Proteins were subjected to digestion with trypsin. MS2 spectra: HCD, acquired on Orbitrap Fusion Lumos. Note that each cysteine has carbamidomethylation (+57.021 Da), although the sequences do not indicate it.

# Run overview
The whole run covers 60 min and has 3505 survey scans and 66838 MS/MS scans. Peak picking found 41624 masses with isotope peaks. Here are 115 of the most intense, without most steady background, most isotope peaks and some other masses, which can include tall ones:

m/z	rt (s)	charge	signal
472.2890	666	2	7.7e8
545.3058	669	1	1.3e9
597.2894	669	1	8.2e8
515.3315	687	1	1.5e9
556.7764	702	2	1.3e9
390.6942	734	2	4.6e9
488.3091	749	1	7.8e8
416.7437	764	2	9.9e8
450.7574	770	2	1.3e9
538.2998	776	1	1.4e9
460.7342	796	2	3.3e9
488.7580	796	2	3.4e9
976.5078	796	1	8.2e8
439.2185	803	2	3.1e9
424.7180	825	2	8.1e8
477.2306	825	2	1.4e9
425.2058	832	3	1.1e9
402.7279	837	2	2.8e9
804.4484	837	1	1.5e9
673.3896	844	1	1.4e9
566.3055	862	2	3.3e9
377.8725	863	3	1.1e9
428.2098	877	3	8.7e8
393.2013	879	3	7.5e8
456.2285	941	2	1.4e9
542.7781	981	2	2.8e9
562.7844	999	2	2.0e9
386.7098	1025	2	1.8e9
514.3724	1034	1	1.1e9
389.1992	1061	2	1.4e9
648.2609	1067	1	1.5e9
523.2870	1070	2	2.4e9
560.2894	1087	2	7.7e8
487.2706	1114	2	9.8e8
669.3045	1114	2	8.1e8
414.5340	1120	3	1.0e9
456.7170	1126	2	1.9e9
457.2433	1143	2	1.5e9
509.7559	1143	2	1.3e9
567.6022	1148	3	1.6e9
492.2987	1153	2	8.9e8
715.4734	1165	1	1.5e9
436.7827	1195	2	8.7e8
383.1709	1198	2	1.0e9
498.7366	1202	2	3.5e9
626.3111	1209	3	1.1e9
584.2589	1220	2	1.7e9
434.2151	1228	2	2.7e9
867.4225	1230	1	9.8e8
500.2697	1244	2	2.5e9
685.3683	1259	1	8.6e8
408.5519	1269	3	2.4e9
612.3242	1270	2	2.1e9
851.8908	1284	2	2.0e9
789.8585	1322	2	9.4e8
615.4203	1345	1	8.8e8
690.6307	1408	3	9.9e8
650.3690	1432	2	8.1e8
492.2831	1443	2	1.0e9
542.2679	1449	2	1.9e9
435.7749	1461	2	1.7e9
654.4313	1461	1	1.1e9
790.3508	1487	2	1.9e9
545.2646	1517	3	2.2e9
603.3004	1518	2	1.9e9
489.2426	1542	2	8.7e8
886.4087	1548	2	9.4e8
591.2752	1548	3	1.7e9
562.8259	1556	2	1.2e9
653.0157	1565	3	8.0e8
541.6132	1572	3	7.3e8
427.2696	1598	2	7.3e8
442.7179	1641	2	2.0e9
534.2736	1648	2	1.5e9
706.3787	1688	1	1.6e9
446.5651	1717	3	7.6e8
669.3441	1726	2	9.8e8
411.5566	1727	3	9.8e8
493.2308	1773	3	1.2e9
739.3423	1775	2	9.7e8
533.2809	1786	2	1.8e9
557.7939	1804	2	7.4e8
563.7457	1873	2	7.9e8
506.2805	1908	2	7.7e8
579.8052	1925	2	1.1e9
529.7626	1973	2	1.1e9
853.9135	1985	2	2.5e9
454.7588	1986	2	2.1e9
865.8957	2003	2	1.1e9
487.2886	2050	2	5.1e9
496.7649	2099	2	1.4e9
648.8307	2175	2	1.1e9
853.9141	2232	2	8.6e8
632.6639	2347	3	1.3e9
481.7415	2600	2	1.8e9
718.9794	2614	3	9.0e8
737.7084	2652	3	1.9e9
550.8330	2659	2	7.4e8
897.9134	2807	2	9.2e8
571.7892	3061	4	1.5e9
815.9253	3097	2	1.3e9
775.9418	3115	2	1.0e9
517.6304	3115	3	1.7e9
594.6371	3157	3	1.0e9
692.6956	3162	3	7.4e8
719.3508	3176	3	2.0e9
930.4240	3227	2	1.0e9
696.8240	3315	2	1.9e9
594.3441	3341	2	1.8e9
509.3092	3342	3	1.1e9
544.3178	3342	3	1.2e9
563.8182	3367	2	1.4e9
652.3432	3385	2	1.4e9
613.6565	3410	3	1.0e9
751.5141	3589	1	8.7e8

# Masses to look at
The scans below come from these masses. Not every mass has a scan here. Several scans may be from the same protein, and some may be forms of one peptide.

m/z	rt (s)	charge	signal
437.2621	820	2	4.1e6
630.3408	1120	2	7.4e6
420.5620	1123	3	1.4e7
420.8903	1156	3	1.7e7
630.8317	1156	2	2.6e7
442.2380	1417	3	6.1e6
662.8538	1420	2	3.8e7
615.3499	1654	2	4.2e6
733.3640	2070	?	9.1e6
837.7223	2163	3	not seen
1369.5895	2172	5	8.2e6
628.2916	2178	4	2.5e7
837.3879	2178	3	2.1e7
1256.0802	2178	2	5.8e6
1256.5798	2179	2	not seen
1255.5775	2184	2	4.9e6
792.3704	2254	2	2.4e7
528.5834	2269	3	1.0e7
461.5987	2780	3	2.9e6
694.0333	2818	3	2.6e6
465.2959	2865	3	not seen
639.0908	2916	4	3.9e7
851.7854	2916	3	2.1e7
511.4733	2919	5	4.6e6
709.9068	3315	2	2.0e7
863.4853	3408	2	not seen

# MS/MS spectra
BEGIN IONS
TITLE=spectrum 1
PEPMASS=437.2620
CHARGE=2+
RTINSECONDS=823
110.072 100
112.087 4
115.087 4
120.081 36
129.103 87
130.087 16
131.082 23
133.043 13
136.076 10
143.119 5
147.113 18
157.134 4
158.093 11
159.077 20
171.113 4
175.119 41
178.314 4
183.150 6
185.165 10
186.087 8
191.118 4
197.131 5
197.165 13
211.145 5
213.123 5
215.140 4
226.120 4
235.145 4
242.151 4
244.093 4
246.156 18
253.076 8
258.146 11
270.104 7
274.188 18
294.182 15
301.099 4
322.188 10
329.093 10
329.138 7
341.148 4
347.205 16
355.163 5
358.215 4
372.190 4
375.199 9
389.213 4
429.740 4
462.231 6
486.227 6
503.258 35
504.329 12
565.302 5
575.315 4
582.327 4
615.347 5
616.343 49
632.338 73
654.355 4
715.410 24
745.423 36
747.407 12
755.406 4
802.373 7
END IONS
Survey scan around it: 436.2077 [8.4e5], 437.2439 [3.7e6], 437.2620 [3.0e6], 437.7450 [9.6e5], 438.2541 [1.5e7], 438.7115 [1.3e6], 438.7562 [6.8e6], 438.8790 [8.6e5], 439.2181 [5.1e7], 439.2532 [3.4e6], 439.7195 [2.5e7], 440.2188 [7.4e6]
Top hit: KIGLDTAR
ID confidence: 0.99
Also possible: none found
Assignments:
175.119: y1+
246.156: y2+
347.205: y3+
462.231: y4+
575.315: y5+
632.338: y6+
745.423: y7+
158.093: y1-NH3+
112.087: imm R-NH3

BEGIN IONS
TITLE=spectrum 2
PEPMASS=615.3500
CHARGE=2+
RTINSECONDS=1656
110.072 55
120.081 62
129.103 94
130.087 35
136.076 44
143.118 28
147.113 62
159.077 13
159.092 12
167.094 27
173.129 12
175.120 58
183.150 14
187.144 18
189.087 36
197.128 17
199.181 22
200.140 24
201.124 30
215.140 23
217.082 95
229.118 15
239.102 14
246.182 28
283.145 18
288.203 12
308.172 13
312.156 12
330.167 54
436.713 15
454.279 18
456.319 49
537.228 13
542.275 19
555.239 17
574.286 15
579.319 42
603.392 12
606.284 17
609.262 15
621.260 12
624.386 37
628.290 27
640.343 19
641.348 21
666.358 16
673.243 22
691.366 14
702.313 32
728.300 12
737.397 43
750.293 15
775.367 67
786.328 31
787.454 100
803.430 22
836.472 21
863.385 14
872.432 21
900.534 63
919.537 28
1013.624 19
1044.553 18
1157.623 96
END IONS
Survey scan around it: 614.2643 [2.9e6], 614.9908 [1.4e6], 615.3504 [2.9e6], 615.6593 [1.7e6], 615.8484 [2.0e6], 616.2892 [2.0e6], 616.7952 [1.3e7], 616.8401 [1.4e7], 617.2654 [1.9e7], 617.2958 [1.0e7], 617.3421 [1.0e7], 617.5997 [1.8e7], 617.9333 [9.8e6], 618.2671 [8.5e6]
Top hit: SEIIYGIHAVK
ID confidence: 0.95
Also possible: none found
Assignments:
147.113: y1+
246.182: y2+
454.279: y4+
624.386: y6+
787.454: y7+
900.534: y8+
1013.624: y9+
217.082: b2+
330.167: b3+
129.103: y1-H2O+
130.087: y1-NH3+
312.156: b3-H2O+
189.087: a2+
308.172: internal-GIH
110.072: imm H
136.076: imm Y

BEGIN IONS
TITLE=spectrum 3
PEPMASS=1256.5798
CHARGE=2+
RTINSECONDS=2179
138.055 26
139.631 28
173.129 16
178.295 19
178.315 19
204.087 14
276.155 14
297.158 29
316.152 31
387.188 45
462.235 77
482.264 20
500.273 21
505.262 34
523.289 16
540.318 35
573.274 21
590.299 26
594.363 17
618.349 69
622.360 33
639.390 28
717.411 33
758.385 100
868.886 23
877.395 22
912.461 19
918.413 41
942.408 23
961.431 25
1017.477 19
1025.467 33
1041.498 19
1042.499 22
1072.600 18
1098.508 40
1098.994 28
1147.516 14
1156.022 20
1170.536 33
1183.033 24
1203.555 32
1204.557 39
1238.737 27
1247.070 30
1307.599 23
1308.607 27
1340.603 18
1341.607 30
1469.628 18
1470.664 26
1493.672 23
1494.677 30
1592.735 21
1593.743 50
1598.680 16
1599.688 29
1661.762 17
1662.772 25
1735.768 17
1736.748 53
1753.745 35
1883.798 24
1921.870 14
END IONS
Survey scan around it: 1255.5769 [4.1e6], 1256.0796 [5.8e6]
Top hit: TVDALQFHEQ(deam)HGEVCPAQWEK as its M+2 isotope
ID confidence: 0.90
Also possible: none found
Assignments:
276.155: y2+
462.235: y3+
590.299: y4+
758.385: y6+
918.413: y7+
1017.477: y8+
1203.555: y10+
1340.603: y11+
1469.628: y12+
1598.680: y13+
1735.768: y14+
316.152: b3+
387.188: b4+
500.273: b5+
912.461: b8+
1041.498: b9+
1170.536: b10+
1307.599: b11+
1493.672: b13+
1592.735: b14+
573.274: y4-NH3+
482.264: b5-H2O+
173.129: a2+
1247.070: prec-NH3++
297.158: internal-PAQ
1042.499: b9+ M+1
1204.557: y10+ M+1
1308.607: b11+ M+1
1341.607: y11+ M+1
1494.677: b13+ M+1
1593.743: b14+ M+1
1599.688: y13+ M+1

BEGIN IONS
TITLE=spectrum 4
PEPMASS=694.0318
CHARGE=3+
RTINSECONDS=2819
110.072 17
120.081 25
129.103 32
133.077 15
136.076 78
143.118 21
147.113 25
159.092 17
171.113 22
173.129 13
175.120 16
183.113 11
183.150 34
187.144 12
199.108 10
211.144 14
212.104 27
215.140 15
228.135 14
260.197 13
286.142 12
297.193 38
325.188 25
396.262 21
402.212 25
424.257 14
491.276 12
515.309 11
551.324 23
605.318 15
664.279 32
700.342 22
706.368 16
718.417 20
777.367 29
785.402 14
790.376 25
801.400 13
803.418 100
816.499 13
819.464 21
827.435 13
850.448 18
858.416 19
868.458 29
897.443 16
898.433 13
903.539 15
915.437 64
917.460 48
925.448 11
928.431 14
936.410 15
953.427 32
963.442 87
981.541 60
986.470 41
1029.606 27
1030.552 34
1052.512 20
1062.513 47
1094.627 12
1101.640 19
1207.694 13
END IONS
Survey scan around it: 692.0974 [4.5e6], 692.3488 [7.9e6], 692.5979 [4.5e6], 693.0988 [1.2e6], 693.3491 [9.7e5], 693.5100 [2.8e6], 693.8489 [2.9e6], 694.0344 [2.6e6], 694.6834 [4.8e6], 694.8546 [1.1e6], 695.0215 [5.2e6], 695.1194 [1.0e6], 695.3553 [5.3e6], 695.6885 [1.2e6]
Top hit: EEGSRPLVLIAGGTGFSYAR
ID confidence: 0.90
Also possible: none found
Assignments:
175.120: y1+
700.342: y6+
801.400: y7+
858.416: y8+
915.437: y9+
986.470: y10+
868.458: b8+
981.541: b9+
491.276: b9++
1094.627: b10+
850.448: b8-H2O+
827.435: b17-H2O++
120.081: imm F
136.076: imm Y

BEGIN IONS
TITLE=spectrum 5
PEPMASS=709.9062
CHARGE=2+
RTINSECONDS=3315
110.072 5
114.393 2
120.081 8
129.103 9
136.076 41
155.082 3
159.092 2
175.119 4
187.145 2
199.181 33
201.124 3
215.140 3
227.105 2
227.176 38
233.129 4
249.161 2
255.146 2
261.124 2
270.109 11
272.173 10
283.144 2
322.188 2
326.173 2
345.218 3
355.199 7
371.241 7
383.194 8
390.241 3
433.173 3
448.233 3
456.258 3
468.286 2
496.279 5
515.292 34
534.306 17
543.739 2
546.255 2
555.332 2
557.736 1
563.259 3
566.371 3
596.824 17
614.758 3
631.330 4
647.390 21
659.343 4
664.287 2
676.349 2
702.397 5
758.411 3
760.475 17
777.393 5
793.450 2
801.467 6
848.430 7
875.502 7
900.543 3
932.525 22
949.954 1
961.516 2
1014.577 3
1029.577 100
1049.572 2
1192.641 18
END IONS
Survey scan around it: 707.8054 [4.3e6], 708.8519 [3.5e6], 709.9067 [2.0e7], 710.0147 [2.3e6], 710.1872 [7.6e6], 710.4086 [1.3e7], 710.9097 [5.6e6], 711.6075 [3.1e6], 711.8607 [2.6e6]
Top hit: LLYPGDILYVPR
ID confidence: 0.99
Also possible: none found
Assignments:
175.119: y1+
272.173: y2+
371.241: y3+
534.306: y4+
647.390: y5+
760.475: y6+
875.502: y7+
932.525: y8+
1029.577: y9+
515.292: y9++
1192.641: y10+
596.824: y10++
227.176: b2+
390.241: b3+
659.343: b6+
255.146: y2-NH3+
199.181: a2+
155.082: internal-PG
233.129: internal-YP-CO
261.124: internal-YP
270.109: internal-PGD
383.194: internal-PGDI
433.173: internal-YPGD
496.279: internal-PGDIL
136.076: imm Y

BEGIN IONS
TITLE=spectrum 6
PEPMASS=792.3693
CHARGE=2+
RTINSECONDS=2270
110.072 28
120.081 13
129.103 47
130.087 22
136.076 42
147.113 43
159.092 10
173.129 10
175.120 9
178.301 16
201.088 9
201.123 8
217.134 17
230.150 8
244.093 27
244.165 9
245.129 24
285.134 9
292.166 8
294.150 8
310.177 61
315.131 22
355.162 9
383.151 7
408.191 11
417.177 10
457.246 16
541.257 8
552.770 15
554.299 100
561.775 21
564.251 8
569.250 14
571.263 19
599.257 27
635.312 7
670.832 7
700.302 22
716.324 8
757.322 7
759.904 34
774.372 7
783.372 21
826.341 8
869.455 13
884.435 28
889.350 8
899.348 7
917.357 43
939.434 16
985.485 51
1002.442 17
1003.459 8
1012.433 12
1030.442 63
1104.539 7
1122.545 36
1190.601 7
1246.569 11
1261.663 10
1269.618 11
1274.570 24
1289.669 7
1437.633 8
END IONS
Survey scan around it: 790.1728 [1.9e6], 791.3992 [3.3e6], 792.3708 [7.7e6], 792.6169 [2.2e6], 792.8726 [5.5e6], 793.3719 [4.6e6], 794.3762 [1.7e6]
Top hit: GGEAFHTGCIPFYK
ID confidence: 0.99
Also possible: none found
Assignments:
147.113: y1+
310.177: y2+
457.246: y3+
554.299: y4+
884.435: y7+
985.485: y8+
1122.545: y9+
561.775: y9++
1269.618: y10+
635.312: y10++
670.832: y11++
244.093: b3+
315.131: b4+
599.257: b6+
700.302: b7+
757.322: b8+
917.357: b9+
1030.442: b10+
564.251: b11++
1274.570: b12+
1437.633: b13+
129.103: y1-H2O+
130.087: y1-NH3+
292.166: y2-H2O+
1104.539: y9-H2O+
552.770: y9-H2O++
899.348: b9-H2O+
1012.433: b10-H2O+
571.263: a6+
1002.442: a10+
1246.569: a12+
783.372: prec-H2O++
201.088: internal-EA
217.134: internal-PF-CO
245.129: internal-PF
285.134: internal-FH
408.191: internal-PFY
110.072: imm H
120.081: imm F
136.076: imm Y

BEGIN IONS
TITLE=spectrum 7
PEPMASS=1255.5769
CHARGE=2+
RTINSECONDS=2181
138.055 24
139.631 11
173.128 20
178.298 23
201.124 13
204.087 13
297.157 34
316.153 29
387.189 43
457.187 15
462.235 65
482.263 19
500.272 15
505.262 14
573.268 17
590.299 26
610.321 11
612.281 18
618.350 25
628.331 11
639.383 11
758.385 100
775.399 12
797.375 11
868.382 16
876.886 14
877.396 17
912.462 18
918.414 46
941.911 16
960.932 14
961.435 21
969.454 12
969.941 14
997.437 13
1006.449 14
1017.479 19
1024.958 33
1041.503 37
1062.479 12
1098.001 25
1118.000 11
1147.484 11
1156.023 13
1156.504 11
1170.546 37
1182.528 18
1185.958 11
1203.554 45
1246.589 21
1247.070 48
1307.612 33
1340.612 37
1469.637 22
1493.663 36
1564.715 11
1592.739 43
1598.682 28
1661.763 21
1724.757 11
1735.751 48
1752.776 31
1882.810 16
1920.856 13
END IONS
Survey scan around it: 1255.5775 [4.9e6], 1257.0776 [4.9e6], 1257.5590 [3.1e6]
Top hit: TVDALQFHEQ(deam)HGEVCPAQWEK
ID confidence: 0.99
Also possible: none found
Assignments:
462.235: y3+
590.299: y4+
758.385: y6+
918.414: y7+
1017.479: y8+
1203.554: y10+
1340.612: y11+
1469.637: y12+
1598.682: y13+
1735.751: y14+
868.382: y14++
1882.810: y15+
941.911: y15++
1062.479: y17++
1098.001: y18++
201.124: b2+
316.153: b3+
387.189: b4+
500.272: b5+
628.331: b6+
775.399: b7+
912.462: b8+
1041.503: b9+
1170.546: b10+
1307.612: b11+
1493.663: b13+
1592.739: b14+
1752.776: b15+
876.886: b15++
1920.856: b17+
960.932: b17++
1024.958: b18++
1118.000: b19++
1182.528: b20++
573.268: y4-NH3+
997.437: y16-NH3++
482.263: b5-H2O+
610.321: b6-H2O+
173.128: a2+
1246.589: prec-H2O++
1247.070: prec-NH3++
297.157: internal-PAQ
457.187: internal-CPAQ
612.281: internal-PAQWE
961.435: b17++ M+1

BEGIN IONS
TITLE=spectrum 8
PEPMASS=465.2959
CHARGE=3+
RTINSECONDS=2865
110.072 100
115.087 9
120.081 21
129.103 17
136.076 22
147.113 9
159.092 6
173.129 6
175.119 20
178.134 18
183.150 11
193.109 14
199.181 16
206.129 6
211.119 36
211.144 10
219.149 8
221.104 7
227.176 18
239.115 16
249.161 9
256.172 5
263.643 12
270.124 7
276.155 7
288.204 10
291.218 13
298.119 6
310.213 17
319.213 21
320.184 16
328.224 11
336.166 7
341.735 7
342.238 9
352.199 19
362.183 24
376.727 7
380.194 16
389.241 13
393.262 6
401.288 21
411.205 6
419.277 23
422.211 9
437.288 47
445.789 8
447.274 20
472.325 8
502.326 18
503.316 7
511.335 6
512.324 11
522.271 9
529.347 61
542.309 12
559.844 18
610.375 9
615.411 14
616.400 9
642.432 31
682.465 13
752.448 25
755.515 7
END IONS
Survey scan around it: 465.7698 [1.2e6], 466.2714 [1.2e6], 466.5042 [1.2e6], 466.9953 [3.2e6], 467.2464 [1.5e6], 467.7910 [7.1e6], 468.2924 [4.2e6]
Top hit: KHYLPLIQLLR
ID confidence: 0.99
Also possible: none found
Assignments:
175.119: y1+
288.204: y2+
401.288: y3+
529.347: y4+
642.432: y5+
755.515: y6+
542.309: b4+
320.184: b5++
752.448: b6+
376.727: b6++
511.335: y4-H2O+
512.324: y4-NH3+
110.072: imm H
136.076: imm Y

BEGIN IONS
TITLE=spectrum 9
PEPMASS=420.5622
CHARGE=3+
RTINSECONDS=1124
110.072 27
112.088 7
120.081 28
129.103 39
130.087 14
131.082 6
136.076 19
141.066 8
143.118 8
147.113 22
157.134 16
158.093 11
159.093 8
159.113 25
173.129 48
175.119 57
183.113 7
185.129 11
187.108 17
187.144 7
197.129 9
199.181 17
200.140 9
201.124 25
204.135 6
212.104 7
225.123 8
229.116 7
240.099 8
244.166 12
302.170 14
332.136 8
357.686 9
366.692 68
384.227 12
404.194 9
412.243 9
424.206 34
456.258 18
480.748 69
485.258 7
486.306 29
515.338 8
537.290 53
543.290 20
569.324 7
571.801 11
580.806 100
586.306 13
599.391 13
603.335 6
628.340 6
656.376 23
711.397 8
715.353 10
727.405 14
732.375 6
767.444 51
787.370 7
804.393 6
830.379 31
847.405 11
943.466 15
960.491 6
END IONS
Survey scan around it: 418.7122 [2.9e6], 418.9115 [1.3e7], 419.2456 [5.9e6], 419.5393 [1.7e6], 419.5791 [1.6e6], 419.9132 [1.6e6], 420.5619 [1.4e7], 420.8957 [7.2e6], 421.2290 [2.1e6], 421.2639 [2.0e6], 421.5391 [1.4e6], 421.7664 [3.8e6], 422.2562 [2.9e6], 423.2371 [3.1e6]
Top hit: VSIIDETNGRR
ID confidence: 0.99
Also possible: none found
Assignments:
175.119: y1+
603.335: y5+
302.170: y5++
732.375: y6+
366.692: y6++
847.405: y7+
424.206: y7++
960.491: y8+
480.748: y8++
537.290: y9++
580.806: y10++
187.108: b2+
543.290: b10++
158.093: y1-NH3+
485.258: y4-NH3+
586.306: y5-NH3+
715.353: y6-NH3+
357.686: y6-H2O++
830.379: y7-NH3+
943.466: y8-NH3+
571.801: y10-H2O++
159.113: a2+
173.129: internal-SI-CO
183.113: internal-SI-H2O
201.124: internal-SI
112.088: imm R-NH3

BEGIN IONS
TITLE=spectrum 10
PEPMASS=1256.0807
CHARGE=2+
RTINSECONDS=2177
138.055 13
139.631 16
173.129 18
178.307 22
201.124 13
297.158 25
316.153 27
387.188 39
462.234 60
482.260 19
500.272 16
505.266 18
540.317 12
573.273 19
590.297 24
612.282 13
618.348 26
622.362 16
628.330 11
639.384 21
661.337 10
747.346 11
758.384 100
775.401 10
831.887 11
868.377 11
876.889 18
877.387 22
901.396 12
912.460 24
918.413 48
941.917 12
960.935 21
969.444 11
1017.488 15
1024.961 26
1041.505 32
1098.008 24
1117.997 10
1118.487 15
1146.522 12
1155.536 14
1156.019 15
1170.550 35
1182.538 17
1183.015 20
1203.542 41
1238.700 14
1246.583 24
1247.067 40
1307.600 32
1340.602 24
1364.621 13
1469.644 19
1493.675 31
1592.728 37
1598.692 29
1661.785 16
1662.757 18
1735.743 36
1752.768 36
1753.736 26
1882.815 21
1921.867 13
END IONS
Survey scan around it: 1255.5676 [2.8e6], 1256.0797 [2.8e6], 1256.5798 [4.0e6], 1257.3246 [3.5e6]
Top hit: TVDALQFHEQ(deam)HGEVCPAQWEK as its M+1 isotope
ID confidence: 0.90
Also possible: none found
Assignments:
462.234: y3+
590.297: y4+
661.337: y5+
758.384: y6+
918.413: y7+
1017.488: y8+
1146.522: y9+
1203.542: y10+
1340.602: y11+
1469.644: y12+
1598.692: y13+
1735.743: y14+
868.377: y14++
1882.815: y15+
941.917: y15++
1098.008: y18++
1155.536: y19++
201.124: b2+
316.153: b3+
387.188: b4+
500.272: b5+
628.330: b6+
775.401: b7+
912.460: b8+
1041.505: b9+
1170.550: b10+
1307.600: b11+
1364.621: b12+
1493.675: b13+
747.346: b13++
1592.728: b14+
1752.768: b15+
876.889: b15++
960.935: b17++
1024.961: b18++
1117.997: b19++
1182.538: b20++
573.273: y4-NH3+
901.396: y7-NH3+
482.260: b5-H2O+
173.129: a2+
1246.583: prec-H2O++
1247.067: prec-NH3++
297.158: internal-PAQ
612.282: internal-PAQWE
877.387: b15++ M+1

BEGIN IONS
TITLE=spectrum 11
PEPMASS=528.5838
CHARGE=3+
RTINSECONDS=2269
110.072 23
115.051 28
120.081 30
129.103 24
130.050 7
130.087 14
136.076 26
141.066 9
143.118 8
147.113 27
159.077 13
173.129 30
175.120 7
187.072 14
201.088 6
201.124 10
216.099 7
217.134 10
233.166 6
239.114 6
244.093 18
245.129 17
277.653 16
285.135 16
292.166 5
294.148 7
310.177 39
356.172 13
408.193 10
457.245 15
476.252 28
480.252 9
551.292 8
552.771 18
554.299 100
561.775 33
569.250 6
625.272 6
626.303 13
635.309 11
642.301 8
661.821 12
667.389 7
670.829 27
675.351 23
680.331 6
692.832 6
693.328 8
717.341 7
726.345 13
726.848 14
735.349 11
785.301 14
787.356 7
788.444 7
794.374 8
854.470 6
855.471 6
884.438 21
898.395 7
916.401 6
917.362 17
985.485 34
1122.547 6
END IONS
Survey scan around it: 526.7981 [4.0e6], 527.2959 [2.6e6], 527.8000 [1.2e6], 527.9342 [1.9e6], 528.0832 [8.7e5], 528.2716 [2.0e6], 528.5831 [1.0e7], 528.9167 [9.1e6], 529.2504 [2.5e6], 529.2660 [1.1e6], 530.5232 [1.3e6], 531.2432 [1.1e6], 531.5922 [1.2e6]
Same neutral mass as scan 6, in a different charge state and at about the same time. Shared peaks include that scan's y3+, y4+, y7+, y8+, y9+, y9++, y10++ and y11++.
Top hit: GGEAFHTGCIPFYK
ID confidence: 0.99
Also possible: none found
Assignments:
147.113: y1+
310.177: y2+
457.245: y3+
554.299: y4+
277.653: y4++
667.389: y5+
884.438: y7+
985.485: y8+
1122.547: y9+
561.775: y9++
635.309: y10++
670.829: y11++
735.349: y12++
115.051: b2+
244.093: b3+
917.362: b9+
129.103: y1-H2O+
130.087: y1-NH3+
292.166: y2-H2O+
552.771: y9-H2O++
626.303: y10-H2O++
661.821: y11-H2O++
726.345: y12-H2O++
216.099: a3+
141.066: internal-TG-H2O
159.077: internal-TG
187.072: internal-GE
201.088: internal-EA
217.134: internal-PF-CO
239.114: internal-HT
245.129: internal-PF
285.135: internal-FH
356.172: internal-AFH
408.193: internal-PFY
110.072: imm H
120.081: imm F
136.076: imm Y
726.848: y12-H2O++ M+1
Likely interfering peptide: ERIEFLNEASVM(ox)K (3+, m/z 527.94): y2+ 294.148, y4+ 480.252, y5+ 551.292, b5+ 675.351, y6+ 680.331, y7+ 794.374

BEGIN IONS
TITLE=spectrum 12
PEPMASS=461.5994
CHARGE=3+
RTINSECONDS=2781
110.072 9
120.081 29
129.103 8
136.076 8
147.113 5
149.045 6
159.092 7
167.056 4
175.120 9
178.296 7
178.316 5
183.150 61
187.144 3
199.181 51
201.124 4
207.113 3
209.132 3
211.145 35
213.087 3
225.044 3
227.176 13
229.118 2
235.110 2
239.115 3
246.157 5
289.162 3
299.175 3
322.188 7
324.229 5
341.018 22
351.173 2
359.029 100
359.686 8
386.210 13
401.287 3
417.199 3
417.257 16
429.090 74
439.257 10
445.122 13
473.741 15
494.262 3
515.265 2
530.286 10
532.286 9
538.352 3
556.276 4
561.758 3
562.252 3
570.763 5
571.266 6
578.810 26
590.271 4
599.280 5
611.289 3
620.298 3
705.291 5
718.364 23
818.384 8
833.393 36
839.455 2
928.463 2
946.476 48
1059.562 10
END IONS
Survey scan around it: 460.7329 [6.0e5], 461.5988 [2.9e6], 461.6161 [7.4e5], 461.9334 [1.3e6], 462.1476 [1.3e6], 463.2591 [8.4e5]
Top hit: ILPIIDWDNRK
ID confidence: 0.99
Also possible: none found
Assignments:
147.113: y1+
417.257: y3+
209.132: y3++
532.286: y4+
718.364: y5+
359.686: y5++
833.393: y6+
417.199: y6++
946.476: y7+
473.741: y7++
1059.562: y8+
530.286: y8++
578.810: y9++
386.210: y9+++
227.176: b2+
324.229: b3+
129.103: y1-H2O+
351.173: y5-NH3++
928.463: y7-H2O+
199.181: a2+
439.257: internal-PIID
159.092: imm W

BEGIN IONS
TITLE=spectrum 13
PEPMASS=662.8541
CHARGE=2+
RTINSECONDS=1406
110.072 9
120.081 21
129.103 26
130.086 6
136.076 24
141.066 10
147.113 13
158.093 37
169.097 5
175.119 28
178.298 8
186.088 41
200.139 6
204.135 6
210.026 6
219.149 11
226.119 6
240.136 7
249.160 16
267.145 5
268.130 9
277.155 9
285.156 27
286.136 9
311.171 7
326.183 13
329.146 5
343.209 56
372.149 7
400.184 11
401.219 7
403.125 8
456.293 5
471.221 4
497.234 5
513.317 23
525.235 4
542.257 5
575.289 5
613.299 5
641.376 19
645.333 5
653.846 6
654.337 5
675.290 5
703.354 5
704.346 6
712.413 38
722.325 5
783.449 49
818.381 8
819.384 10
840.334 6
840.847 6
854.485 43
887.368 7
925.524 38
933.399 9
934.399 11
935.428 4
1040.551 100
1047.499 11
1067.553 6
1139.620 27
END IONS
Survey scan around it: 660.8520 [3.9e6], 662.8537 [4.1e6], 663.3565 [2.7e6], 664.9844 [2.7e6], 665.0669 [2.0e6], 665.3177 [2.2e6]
Top hit: NAVDAAAAQGIPAR
ID confidence: 0.99
Also possible: none found
Assignments:
175.119: y1+
343.209: y3+
456.293: y4+
513.317: y5+
641.376: y6+
712.413: y7+
783.449: y8+
854.485: y9+
925.524: y10+
1040.551: y11+
1139.620: y12+
186.088: b2+
285.156: b3+
400.184: b4+
471.221: b5+
542.257: b6+
613.299: b7+
326.183: y3-NH3+
267.145: b3-H2O+
268.130: b3-NH3+
525.235: b6-NH3+
158.093: a2+
653.846: prec-H2O++
654.337: prec-NH3++
169.097: internal-PA
329.146: internal-DAAA

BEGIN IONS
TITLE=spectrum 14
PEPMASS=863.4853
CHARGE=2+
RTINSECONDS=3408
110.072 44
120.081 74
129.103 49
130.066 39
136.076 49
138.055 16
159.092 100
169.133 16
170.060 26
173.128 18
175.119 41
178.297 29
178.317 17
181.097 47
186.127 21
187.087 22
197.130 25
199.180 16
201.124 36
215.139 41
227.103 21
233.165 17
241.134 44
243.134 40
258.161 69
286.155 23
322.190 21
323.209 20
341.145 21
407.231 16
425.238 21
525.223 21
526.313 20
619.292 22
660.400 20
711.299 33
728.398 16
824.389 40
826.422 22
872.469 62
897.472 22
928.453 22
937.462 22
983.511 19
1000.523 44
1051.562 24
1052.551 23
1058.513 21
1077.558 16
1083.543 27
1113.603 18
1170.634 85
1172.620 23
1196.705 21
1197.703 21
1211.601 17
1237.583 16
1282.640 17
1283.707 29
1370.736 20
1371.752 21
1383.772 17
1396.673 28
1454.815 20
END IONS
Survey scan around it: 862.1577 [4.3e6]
Top hit: ELLSIGIQPDVLICR
ID confidence: 0.99
Also possible: none found
Assignments:
175.119: y1+
872.469: y7+
1000.523: y8+
1113.603: y9+
1170.634: y10+
1283.707: y11+
1370.736: y12+
243.134: b2+
983.511: y8-NH3+
425.238: b4-H2O+
215.139: a2+
341.145: internal-QPD

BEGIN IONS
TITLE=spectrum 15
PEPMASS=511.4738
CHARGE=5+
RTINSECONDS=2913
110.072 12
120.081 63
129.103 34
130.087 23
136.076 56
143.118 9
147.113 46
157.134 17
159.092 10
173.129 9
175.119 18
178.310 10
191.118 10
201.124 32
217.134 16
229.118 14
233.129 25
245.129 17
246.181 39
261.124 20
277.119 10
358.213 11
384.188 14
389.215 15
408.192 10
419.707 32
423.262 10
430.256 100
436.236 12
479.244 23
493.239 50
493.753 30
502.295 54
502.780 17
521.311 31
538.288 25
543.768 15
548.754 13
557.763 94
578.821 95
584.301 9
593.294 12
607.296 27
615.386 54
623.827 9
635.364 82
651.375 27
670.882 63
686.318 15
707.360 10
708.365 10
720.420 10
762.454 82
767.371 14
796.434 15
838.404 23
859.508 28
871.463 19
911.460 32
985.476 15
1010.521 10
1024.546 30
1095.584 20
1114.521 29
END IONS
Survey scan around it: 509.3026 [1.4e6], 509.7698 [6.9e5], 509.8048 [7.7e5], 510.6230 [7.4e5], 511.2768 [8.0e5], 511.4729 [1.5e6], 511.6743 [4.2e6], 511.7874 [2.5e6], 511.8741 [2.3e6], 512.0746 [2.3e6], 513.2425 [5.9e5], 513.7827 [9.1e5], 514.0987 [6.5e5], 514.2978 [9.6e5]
Top hit: SGKDHLEAFEVALDNVRPTVEVK
ID confidence: 0.90
Also possible: none found
Assignments:
147.113: y1+
246.181: y2+
521.311: y9++
578.821: y10++
635.364: y11++
670.882: y12++
720.420: y13++
767.371: b7+
384.188: b7++
838.404: b8+
419.707: b8++
985.476: b9+
493.239: b9++
1114.521: b10+
557.763: b10++
607.296: b11++
129.103: y1-H2O+
130.087: y1-NH3+
548.754: b10-H2O++
173.129: internal-TV-CO
201.124: internal-TV
229.118: internal-EV
277.119: internal-FE
110.072: imm H
120.081: imm F
Likely interfering peptide: YPFLLVDR (2+, m/z 511.79): y1+ 175.119, b2+ 261.124, y3+ 389.215, b3+ 408.192, y5+ 615.386, y6+ 762.454, y7+ 859.508

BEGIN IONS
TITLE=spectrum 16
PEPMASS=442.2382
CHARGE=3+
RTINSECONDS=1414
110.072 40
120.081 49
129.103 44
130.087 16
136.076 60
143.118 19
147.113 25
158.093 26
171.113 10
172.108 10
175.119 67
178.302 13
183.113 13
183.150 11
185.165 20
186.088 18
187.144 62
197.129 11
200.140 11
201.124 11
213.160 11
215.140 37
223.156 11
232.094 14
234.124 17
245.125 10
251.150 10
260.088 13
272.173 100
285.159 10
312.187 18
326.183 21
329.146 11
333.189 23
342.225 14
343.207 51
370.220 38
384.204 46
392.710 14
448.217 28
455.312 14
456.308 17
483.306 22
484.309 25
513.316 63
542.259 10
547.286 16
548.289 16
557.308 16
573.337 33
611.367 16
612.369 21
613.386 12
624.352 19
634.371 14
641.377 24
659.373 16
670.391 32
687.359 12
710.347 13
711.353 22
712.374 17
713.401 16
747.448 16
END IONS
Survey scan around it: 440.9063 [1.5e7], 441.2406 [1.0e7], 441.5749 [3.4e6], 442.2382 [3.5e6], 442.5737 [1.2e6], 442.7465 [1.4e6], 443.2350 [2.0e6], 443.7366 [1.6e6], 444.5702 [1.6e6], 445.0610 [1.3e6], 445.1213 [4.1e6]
The same neutral mass as scan 13, in a different charge state and at about the same time. The peaks in common include that scan's b2+, b3+, b6+, y1+, y3+, y5+ and y6+.
Top hit: NAVDAAAAQGIPAR
ID confidence: 0.99
Also possible: none found
Assignments:
175.119: y1+
343.207: y3+
172.108: y3++
513.316: y5+
641.377: y6+
186.088: b2+
285.159: b3+
542.259: b6+
326.183: y3-NH3+
624.352: y6-NH3+
158.093: a2+
329.146: internal-DAAA
Likely interfering peptide: RGGVIQYVDASR (3+, m/z 440.91): y3+ 333.189, b4+ 370.220, y4+ 448.217, b5+ 483.306, y5+ 547.286, b6+ 611.367, y6+ 710.347

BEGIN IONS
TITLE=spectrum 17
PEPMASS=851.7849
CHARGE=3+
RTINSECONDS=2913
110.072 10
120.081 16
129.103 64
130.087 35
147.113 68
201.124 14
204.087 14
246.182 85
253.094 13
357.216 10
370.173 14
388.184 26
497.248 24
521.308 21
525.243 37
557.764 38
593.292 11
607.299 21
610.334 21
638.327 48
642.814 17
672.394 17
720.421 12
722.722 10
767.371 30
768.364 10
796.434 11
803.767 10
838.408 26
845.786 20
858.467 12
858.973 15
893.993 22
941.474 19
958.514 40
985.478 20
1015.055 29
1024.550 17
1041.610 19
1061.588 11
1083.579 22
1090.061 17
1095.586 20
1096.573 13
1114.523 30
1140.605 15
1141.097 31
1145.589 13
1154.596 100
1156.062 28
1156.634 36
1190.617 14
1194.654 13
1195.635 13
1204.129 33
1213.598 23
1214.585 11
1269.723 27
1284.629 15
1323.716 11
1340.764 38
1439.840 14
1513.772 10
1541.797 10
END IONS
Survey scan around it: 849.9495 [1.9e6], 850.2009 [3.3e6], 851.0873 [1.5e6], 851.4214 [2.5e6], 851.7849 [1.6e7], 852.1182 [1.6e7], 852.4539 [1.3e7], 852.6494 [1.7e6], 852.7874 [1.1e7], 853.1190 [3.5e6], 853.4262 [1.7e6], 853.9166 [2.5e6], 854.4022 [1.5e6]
The same neutral mass as scan 15, at another charge and at about the same time. Recurring here: scan 15's b9+, b10+, b10++, b11++, y1+, y2+, y9++ and y13++.
Top hit: SGKDHLEAFEVALDNVRPTVEVK
ID confidence: 0.99
Also possible: none found
Assignments:
147.113: y1+
246.182: y2+
672.394: y6+
1041.610: y9+
521.308: y9++
1156.634: y10+
1269.723: y11+
1340.764: y12+
1439.840: y13+
720.421: y13++
858.467: y15++
893.993: y16++
958.514: y17++
1015.055: y18++
1083.579: y19++
1141.097: y20++
803.767: y21+++
388.184: b4+
525.243: b5+
638.327: b6+
767.371: b7+
838.408: b8+
985.478: b9+
1114.523: b10+
557.764: b10++
1213.598: b11+
607.299: b11++
1284.629: b12+
642.814: b12++
941.474: b17++
1090.061: b20++
1154.596: b21++
1204.129: b22++
129.103: y1-H2O+
130.087: y1-NH3+
357.216: y3-H2O+
370.173: b4-H2O+
1145.589: b21-H2O++
497.248: a5+
610.334: a6+
845.786: prec-H2O+++
201.124: internal-TV
253.094: internal-DH
110.072: imm H
120.081: imm F
858.973: y15++ M+1

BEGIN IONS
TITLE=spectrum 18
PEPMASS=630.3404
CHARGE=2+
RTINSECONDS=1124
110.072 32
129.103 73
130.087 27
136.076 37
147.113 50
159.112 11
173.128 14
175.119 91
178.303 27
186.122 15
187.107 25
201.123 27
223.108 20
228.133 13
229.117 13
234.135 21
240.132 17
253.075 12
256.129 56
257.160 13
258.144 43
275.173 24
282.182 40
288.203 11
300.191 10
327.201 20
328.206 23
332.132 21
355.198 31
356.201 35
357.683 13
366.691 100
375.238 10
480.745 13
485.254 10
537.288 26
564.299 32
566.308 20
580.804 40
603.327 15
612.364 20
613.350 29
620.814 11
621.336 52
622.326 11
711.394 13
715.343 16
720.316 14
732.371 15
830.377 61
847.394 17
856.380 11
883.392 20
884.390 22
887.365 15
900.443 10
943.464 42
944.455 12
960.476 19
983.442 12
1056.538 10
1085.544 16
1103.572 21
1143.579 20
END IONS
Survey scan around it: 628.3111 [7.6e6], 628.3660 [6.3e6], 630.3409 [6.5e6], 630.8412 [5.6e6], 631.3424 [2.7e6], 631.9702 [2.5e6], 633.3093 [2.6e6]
The same neutral mass as scan 9, at another charge and at about the same time. Recurring here: scan 9's y5+, y6+, y6++, y7+, y8+, y8++, y9++ and y10++.
Top hit: VSIIDETNGRR
ID confidence: 0.99
Also possible: none found
Assignments:
175.119: y1+
603.327: y5+
732.371: y6+
366.691: y6++
847.394: y7+
960.476: y8+
480.745: y8++
537.288: y9++
580.804: y10++
187.107: b2+
300.191: b3+
1085.544: b10+
485.254: y4-NH3+
715.343: y6-NH3+
357.683: y6-H2O++
830.377: y7-NH3+
943.464: y8-NH3+
1056.538: y9-NH3+
1143.579: y10-NH3+
282.182: b3-H2O+
159.112: a2+
621.336: prec-H2O++
173.128: internal-SI-CO
201.123: internal-SI
229.117: internal-ID

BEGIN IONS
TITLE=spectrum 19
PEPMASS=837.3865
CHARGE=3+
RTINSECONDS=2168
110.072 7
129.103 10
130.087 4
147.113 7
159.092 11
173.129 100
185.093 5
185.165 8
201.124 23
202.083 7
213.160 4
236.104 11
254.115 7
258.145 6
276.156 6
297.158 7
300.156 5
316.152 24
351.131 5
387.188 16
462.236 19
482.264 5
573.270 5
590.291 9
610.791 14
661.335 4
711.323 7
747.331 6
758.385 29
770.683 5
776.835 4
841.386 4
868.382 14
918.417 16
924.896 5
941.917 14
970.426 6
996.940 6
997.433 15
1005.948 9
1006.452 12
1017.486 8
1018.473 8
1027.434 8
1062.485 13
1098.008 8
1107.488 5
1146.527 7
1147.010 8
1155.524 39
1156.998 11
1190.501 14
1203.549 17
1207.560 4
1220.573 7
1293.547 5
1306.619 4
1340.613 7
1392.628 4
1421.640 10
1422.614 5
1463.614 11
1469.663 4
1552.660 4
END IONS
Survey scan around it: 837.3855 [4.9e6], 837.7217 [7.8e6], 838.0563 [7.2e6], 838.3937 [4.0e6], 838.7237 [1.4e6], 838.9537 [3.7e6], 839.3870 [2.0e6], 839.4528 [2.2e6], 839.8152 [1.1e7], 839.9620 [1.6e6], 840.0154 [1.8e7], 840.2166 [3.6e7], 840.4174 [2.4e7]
Same neutral mass as scan 7, in a different charge state and at about the same time. Shared peaks include scan 7's y8+, y10+, y11+, y12+, y14++, y15++, y17++ and y18++.
Top hit: TVDALQFHEQ(deam)HGEVCPAQWEK
ID confidence: 0.95
Also possible: none found
Assignments:
147.113: y1+
276.156: y2+
462.236: y3+
590.291: y4+
661.335: y5+
758.385: y6+
918.417: y7+
1017.486: y8+
1146.527: y9+
1203.549: y10+
1340.613: y11+
1469.663: y12+
868.382: y14++
941.917: y15++
1005.948: y16++
1062.485: y17++
1098.008: y18++
1155.524: y19++
770.683: y19+++
201.124: b2+
316.152: b3+
387.188: b4+
747.331: b13++
129.103: y1-H2O+
130.087: y1-NH3+
258.145: y2-H2O+
573.270: y4-NH3+
996.940: y16-H2O++
997.433: y16-NH3++
1147.010: y19-NH3++
482.264: b5-H2O+
173.129: a2+
297.158: internal-PAQ
300.156: internal-DAL
110.072: imm H
159.092: imm W
1006.452: y16++ M+1

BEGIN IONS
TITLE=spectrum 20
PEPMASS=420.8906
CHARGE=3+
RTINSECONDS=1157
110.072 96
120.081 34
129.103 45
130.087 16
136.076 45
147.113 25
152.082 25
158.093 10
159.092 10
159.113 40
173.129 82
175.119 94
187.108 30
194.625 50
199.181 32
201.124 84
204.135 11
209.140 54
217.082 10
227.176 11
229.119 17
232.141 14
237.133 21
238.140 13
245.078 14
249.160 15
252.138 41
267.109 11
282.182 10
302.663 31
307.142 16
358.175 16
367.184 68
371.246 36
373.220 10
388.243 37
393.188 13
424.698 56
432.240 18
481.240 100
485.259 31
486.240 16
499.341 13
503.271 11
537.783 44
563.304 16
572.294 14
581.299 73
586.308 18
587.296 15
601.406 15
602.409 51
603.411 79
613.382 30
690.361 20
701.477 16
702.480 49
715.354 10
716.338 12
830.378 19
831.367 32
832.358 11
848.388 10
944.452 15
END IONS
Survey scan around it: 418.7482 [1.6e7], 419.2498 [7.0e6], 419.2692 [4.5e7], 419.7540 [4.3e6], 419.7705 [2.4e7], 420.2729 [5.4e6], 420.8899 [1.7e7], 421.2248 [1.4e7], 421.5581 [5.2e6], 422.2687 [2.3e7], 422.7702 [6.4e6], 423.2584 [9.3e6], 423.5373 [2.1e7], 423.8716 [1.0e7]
Relative to scan 18, the neutral mass is about 0.98 Da heavier. The peaks in common include scan 18's b2+ and y1+. Shifted by that mass, divided by the ion's charge: scan 18's y6++ to 367.184, y7+ to 848.388, y8++ to 481.240, y9++ to 537.783, y10++ to 581.299.
Top hit: VSIIDETN(deam)GRR
ID confidence: 0.99
Also possible: none found
Assignments:
175.119: y1+
388.243: y3+
194.625: y3++
503.271: y4+
252.138: y4++
302.663: y5++
367.184: y6++
848.388: y7+
424.698: y7++
481.240: y8++
537.783: y9++
581.299: y10++
187.108: b2+
158.093: y1-NH3+
485.259: y4-H2O+
486.240: y4-NH3+
586.308: y5-H2O+
587.296: y5-NH3+
715.354: y6-H2O+
716.338: y6-NH3+
358.175: y6-H2O++
830.378: y7-H2O+
831.367: y7-NH3+
944.452: y8-NH3+
572.294: y10-H2O++
282.182: b3-H2O+
159.113: a2+
173.129: internal-SI-CO
199.181: internal-II-CO
201.124: internal-SI
217.082: internal-TN(deam)
227.176: internal-II
229.119: internal-ID
245.078: internal-DE

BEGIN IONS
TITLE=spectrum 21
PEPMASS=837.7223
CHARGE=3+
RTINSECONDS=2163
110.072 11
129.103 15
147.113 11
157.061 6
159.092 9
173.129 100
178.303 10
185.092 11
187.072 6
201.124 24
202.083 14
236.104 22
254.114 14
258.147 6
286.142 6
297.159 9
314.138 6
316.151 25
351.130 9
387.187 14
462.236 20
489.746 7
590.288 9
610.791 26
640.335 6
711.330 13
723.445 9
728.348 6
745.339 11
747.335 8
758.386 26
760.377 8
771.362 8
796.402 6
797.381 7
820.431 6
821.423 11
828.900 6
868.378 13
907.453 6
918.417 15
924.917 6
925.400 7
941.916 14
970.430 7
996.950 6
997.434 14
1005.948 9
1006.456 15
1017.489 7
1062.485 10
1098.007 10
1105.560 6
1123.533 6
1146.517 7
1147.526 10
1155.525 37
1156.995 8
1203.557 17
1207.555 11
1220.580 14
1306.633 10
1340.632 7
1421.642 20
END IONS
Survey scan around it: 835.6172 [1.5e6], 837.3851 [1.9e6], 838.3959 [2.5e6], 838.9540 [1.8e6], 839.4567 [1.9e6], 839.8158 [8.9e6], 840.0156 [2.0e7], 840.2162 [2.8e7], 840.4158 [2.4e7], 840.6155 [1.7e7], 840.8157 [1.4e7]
Top hit: TVDALQFHEQ(deam)HGEVCPAQWEK as its M+1 isotope
ID confidence: 0.90
Also possible: none found
Assignments:
147.113: y1+
462.236: y3+
590.288: y4+
758.386: y6+
918.417: y7+
1017.489: y8+
1146.517: y9+
1203.557: y10+
1340.632: y11+
868.378: y14++
941.916: y15++
1005.948: y16++
1062.485: y17++
1098.007: y18++
1155.525: y19++
201.124: b2+
316.151: b3+
387.187: b4+
747.335: b13++
925.400: b16++
129.103: y1-H2O+
258.147: y2-H2O+
996.950: y16-H2O++
997.434: y16-NH3++
173.129: a2+
187.072: internal-DA
286.142: internal-VDA
297.159: internal-PAQ
110.072: imm H
159.092: imm W
1006.456: y16++ M+1
1147.526: y9+ M+1

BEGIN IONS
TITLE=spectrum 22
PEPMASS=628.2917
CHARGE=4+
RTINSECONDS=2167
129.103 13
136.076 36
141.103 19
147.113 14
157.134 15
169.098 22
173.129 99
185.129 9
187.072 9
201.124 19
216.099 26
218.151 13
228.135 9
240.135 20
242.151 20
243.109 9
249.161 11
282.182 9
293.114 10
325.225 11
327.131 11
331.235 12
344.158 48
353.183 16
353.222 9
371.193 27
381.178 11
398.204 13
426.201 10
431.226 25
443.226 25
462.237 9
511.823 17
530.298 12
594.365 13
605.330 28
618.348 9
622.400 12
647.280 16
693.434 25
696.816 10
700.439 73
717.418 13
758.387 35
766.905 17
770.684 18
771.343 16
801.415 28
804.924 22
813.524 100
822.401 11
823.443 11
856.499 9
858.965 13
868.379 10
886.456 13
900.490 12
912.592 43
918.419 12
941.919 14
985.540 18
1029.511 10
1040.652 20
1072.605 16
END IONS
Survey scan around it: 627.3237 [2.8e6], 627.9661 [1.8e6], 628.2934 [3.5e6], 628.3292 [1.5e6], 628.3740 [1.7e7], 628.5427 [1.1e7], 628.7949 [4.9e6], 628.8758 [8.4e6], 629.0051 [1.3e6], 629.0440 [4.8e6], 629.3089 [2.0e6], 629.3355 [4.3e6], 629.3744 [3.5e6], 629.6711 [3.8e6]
The same neutral mass as scan 19, in a different charge state and at about the same time. Recurring here: scan 19's b2+, y1+, y3+, y6+, y7+, y14++, y15++ and y19+++.
Top hit: TVDALQFHEQ(deam)HGEVCPAQWEK
ID confidence: 0.80
Also possible: none found
Assignments:
147.113: y1+
462.237: y3+
758.387: y6+
918.419: y7+
868.379: y14++
941.919: y15++
770.684: y19+++
201.124: b2+
129.103: y1-H2O+
173.129: a2+

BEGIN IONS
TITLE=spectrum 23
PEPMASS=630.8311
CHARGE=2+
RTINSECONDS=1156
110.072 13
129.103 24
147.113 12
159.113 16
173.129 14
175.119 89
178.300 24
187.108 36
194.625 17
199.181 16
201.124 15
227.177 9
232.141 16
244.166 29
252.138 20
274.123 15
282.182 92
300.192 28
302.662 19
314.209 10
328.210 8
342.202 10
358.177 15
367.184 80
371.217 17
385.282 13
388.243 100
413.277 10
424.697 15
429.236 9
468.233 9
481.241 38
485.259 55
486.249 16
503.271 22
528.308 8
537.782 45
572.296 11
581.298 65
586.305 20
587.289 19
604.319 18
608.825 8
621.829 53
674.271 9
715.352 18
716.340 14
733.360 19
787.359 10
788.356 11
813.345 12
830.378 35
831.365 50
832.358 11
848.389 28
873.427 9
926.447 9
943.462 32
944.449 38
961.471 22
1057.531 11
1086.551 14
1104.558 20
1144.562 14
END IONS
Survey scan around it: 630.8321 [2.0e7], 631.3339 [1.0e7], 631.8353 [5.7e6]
The same neutral mass as scan 20, in a different charge state and at about the same time. Recurring here: scan 20's y4+, y5++, y6++, y7+, y7++, y8++, y9++ and y10++.
Top hit: VSIIDETN(deam)GRR
ID confidence: 0.99
Also possible: none found
Assignments:
175.119: y1+
388.243: y3+
503.271: y4+
604.319: y5+
302.662: y5++
733.360: y6+
367.184: y6++
848.389: y7+
424.697: y7++
961.471: y8+
481.241: y8++
537.782: y9++
581.298: y10++
187.108: b2+
300.192: b3+
413.277: b4+
528.308: b5+
873.427: b8+
1086.551: b10+
371.217: y3-NH3+
485.259: y4-H2O+
486.249: y4-NH3+
586.305: y5-H2O+
587.289: y5-NH3+
715.352: y6-H2O+
716.340: y6-NH3+
358.177: y6-H2O++
830.378: y7-H2O+
831.365: y7-NH3+
943.462: y8-H2O+
944.449: y8-NH3+
1057.531: y9-NH3+
1144.562: y10-NH3+
572.296: y10-H2O++
282.182: b3-H2O+
159.113: a2+
385.282: a4+
621.829: prec-H2O++
173.129: internal-SI-CO
199.181: internal-II-CO
201.124: internal-SI
227.177: internal-II
314.209: internal-SII
342.202: internal-IID
429.236: internal-SIID

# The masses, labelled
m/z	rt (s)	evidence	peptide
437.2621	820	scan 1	KIGLDTAR
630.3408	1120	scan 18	VSIIDETNGRR
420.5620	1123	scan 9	VSIIDETNGRR
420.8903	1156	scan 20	VSIIDETN(deam)GRR
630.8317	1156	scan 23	VSIIDETN(deam)GRR
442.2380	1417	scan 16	NAVDAAAAQGIPAR
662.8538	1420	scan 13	NAVDAAAAQGIPAR
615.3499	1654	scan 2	SEIIYGIHAVK
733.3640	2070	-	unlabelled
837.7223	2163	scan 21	TVDALQFHEQ(deam)HGEVCPAQWEK as its M+1 isotope
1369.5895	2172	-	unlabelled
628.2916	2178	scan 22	TVDALQFHEQ(deam)HGEVCPAQWEK (uncertain)
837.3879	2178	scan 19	TVDALQFHEQ(deam)HGEVCPAQWEK
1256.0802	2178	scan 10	TVDALQFHEQ(deam)HGEVCPAQWEK as its M+1 isotope
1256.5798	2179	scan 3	TVDALQFHEQ(deam)HGEVCPAQWEK as its M+2 isotope
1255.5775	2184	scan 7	TVDALQFHEQ(deam)HGEVCPAQWEK
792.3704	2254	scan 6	GGEAFHTGCIPFYK
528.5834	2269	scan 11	GGEAFHTGCIPFYK
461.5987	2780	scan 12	ILPIIDWDNRK
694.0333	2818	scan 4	EEGSRPLVLIAGGTGFSYAR
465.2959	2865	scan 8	KHYLPLIQLLR
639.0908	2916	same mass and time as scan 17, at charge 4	SGKDHLEAFEVALDNVRPTVEVK
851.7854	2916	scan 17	SGKDHLEAFEVALDNVRPTVEVK
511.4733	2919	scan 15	SGKDHLEAFEVALDNVRPTVEVK
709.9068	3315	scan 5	LLYPGDILYVPR
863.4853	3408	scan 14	ELLSIGIQPDVLICR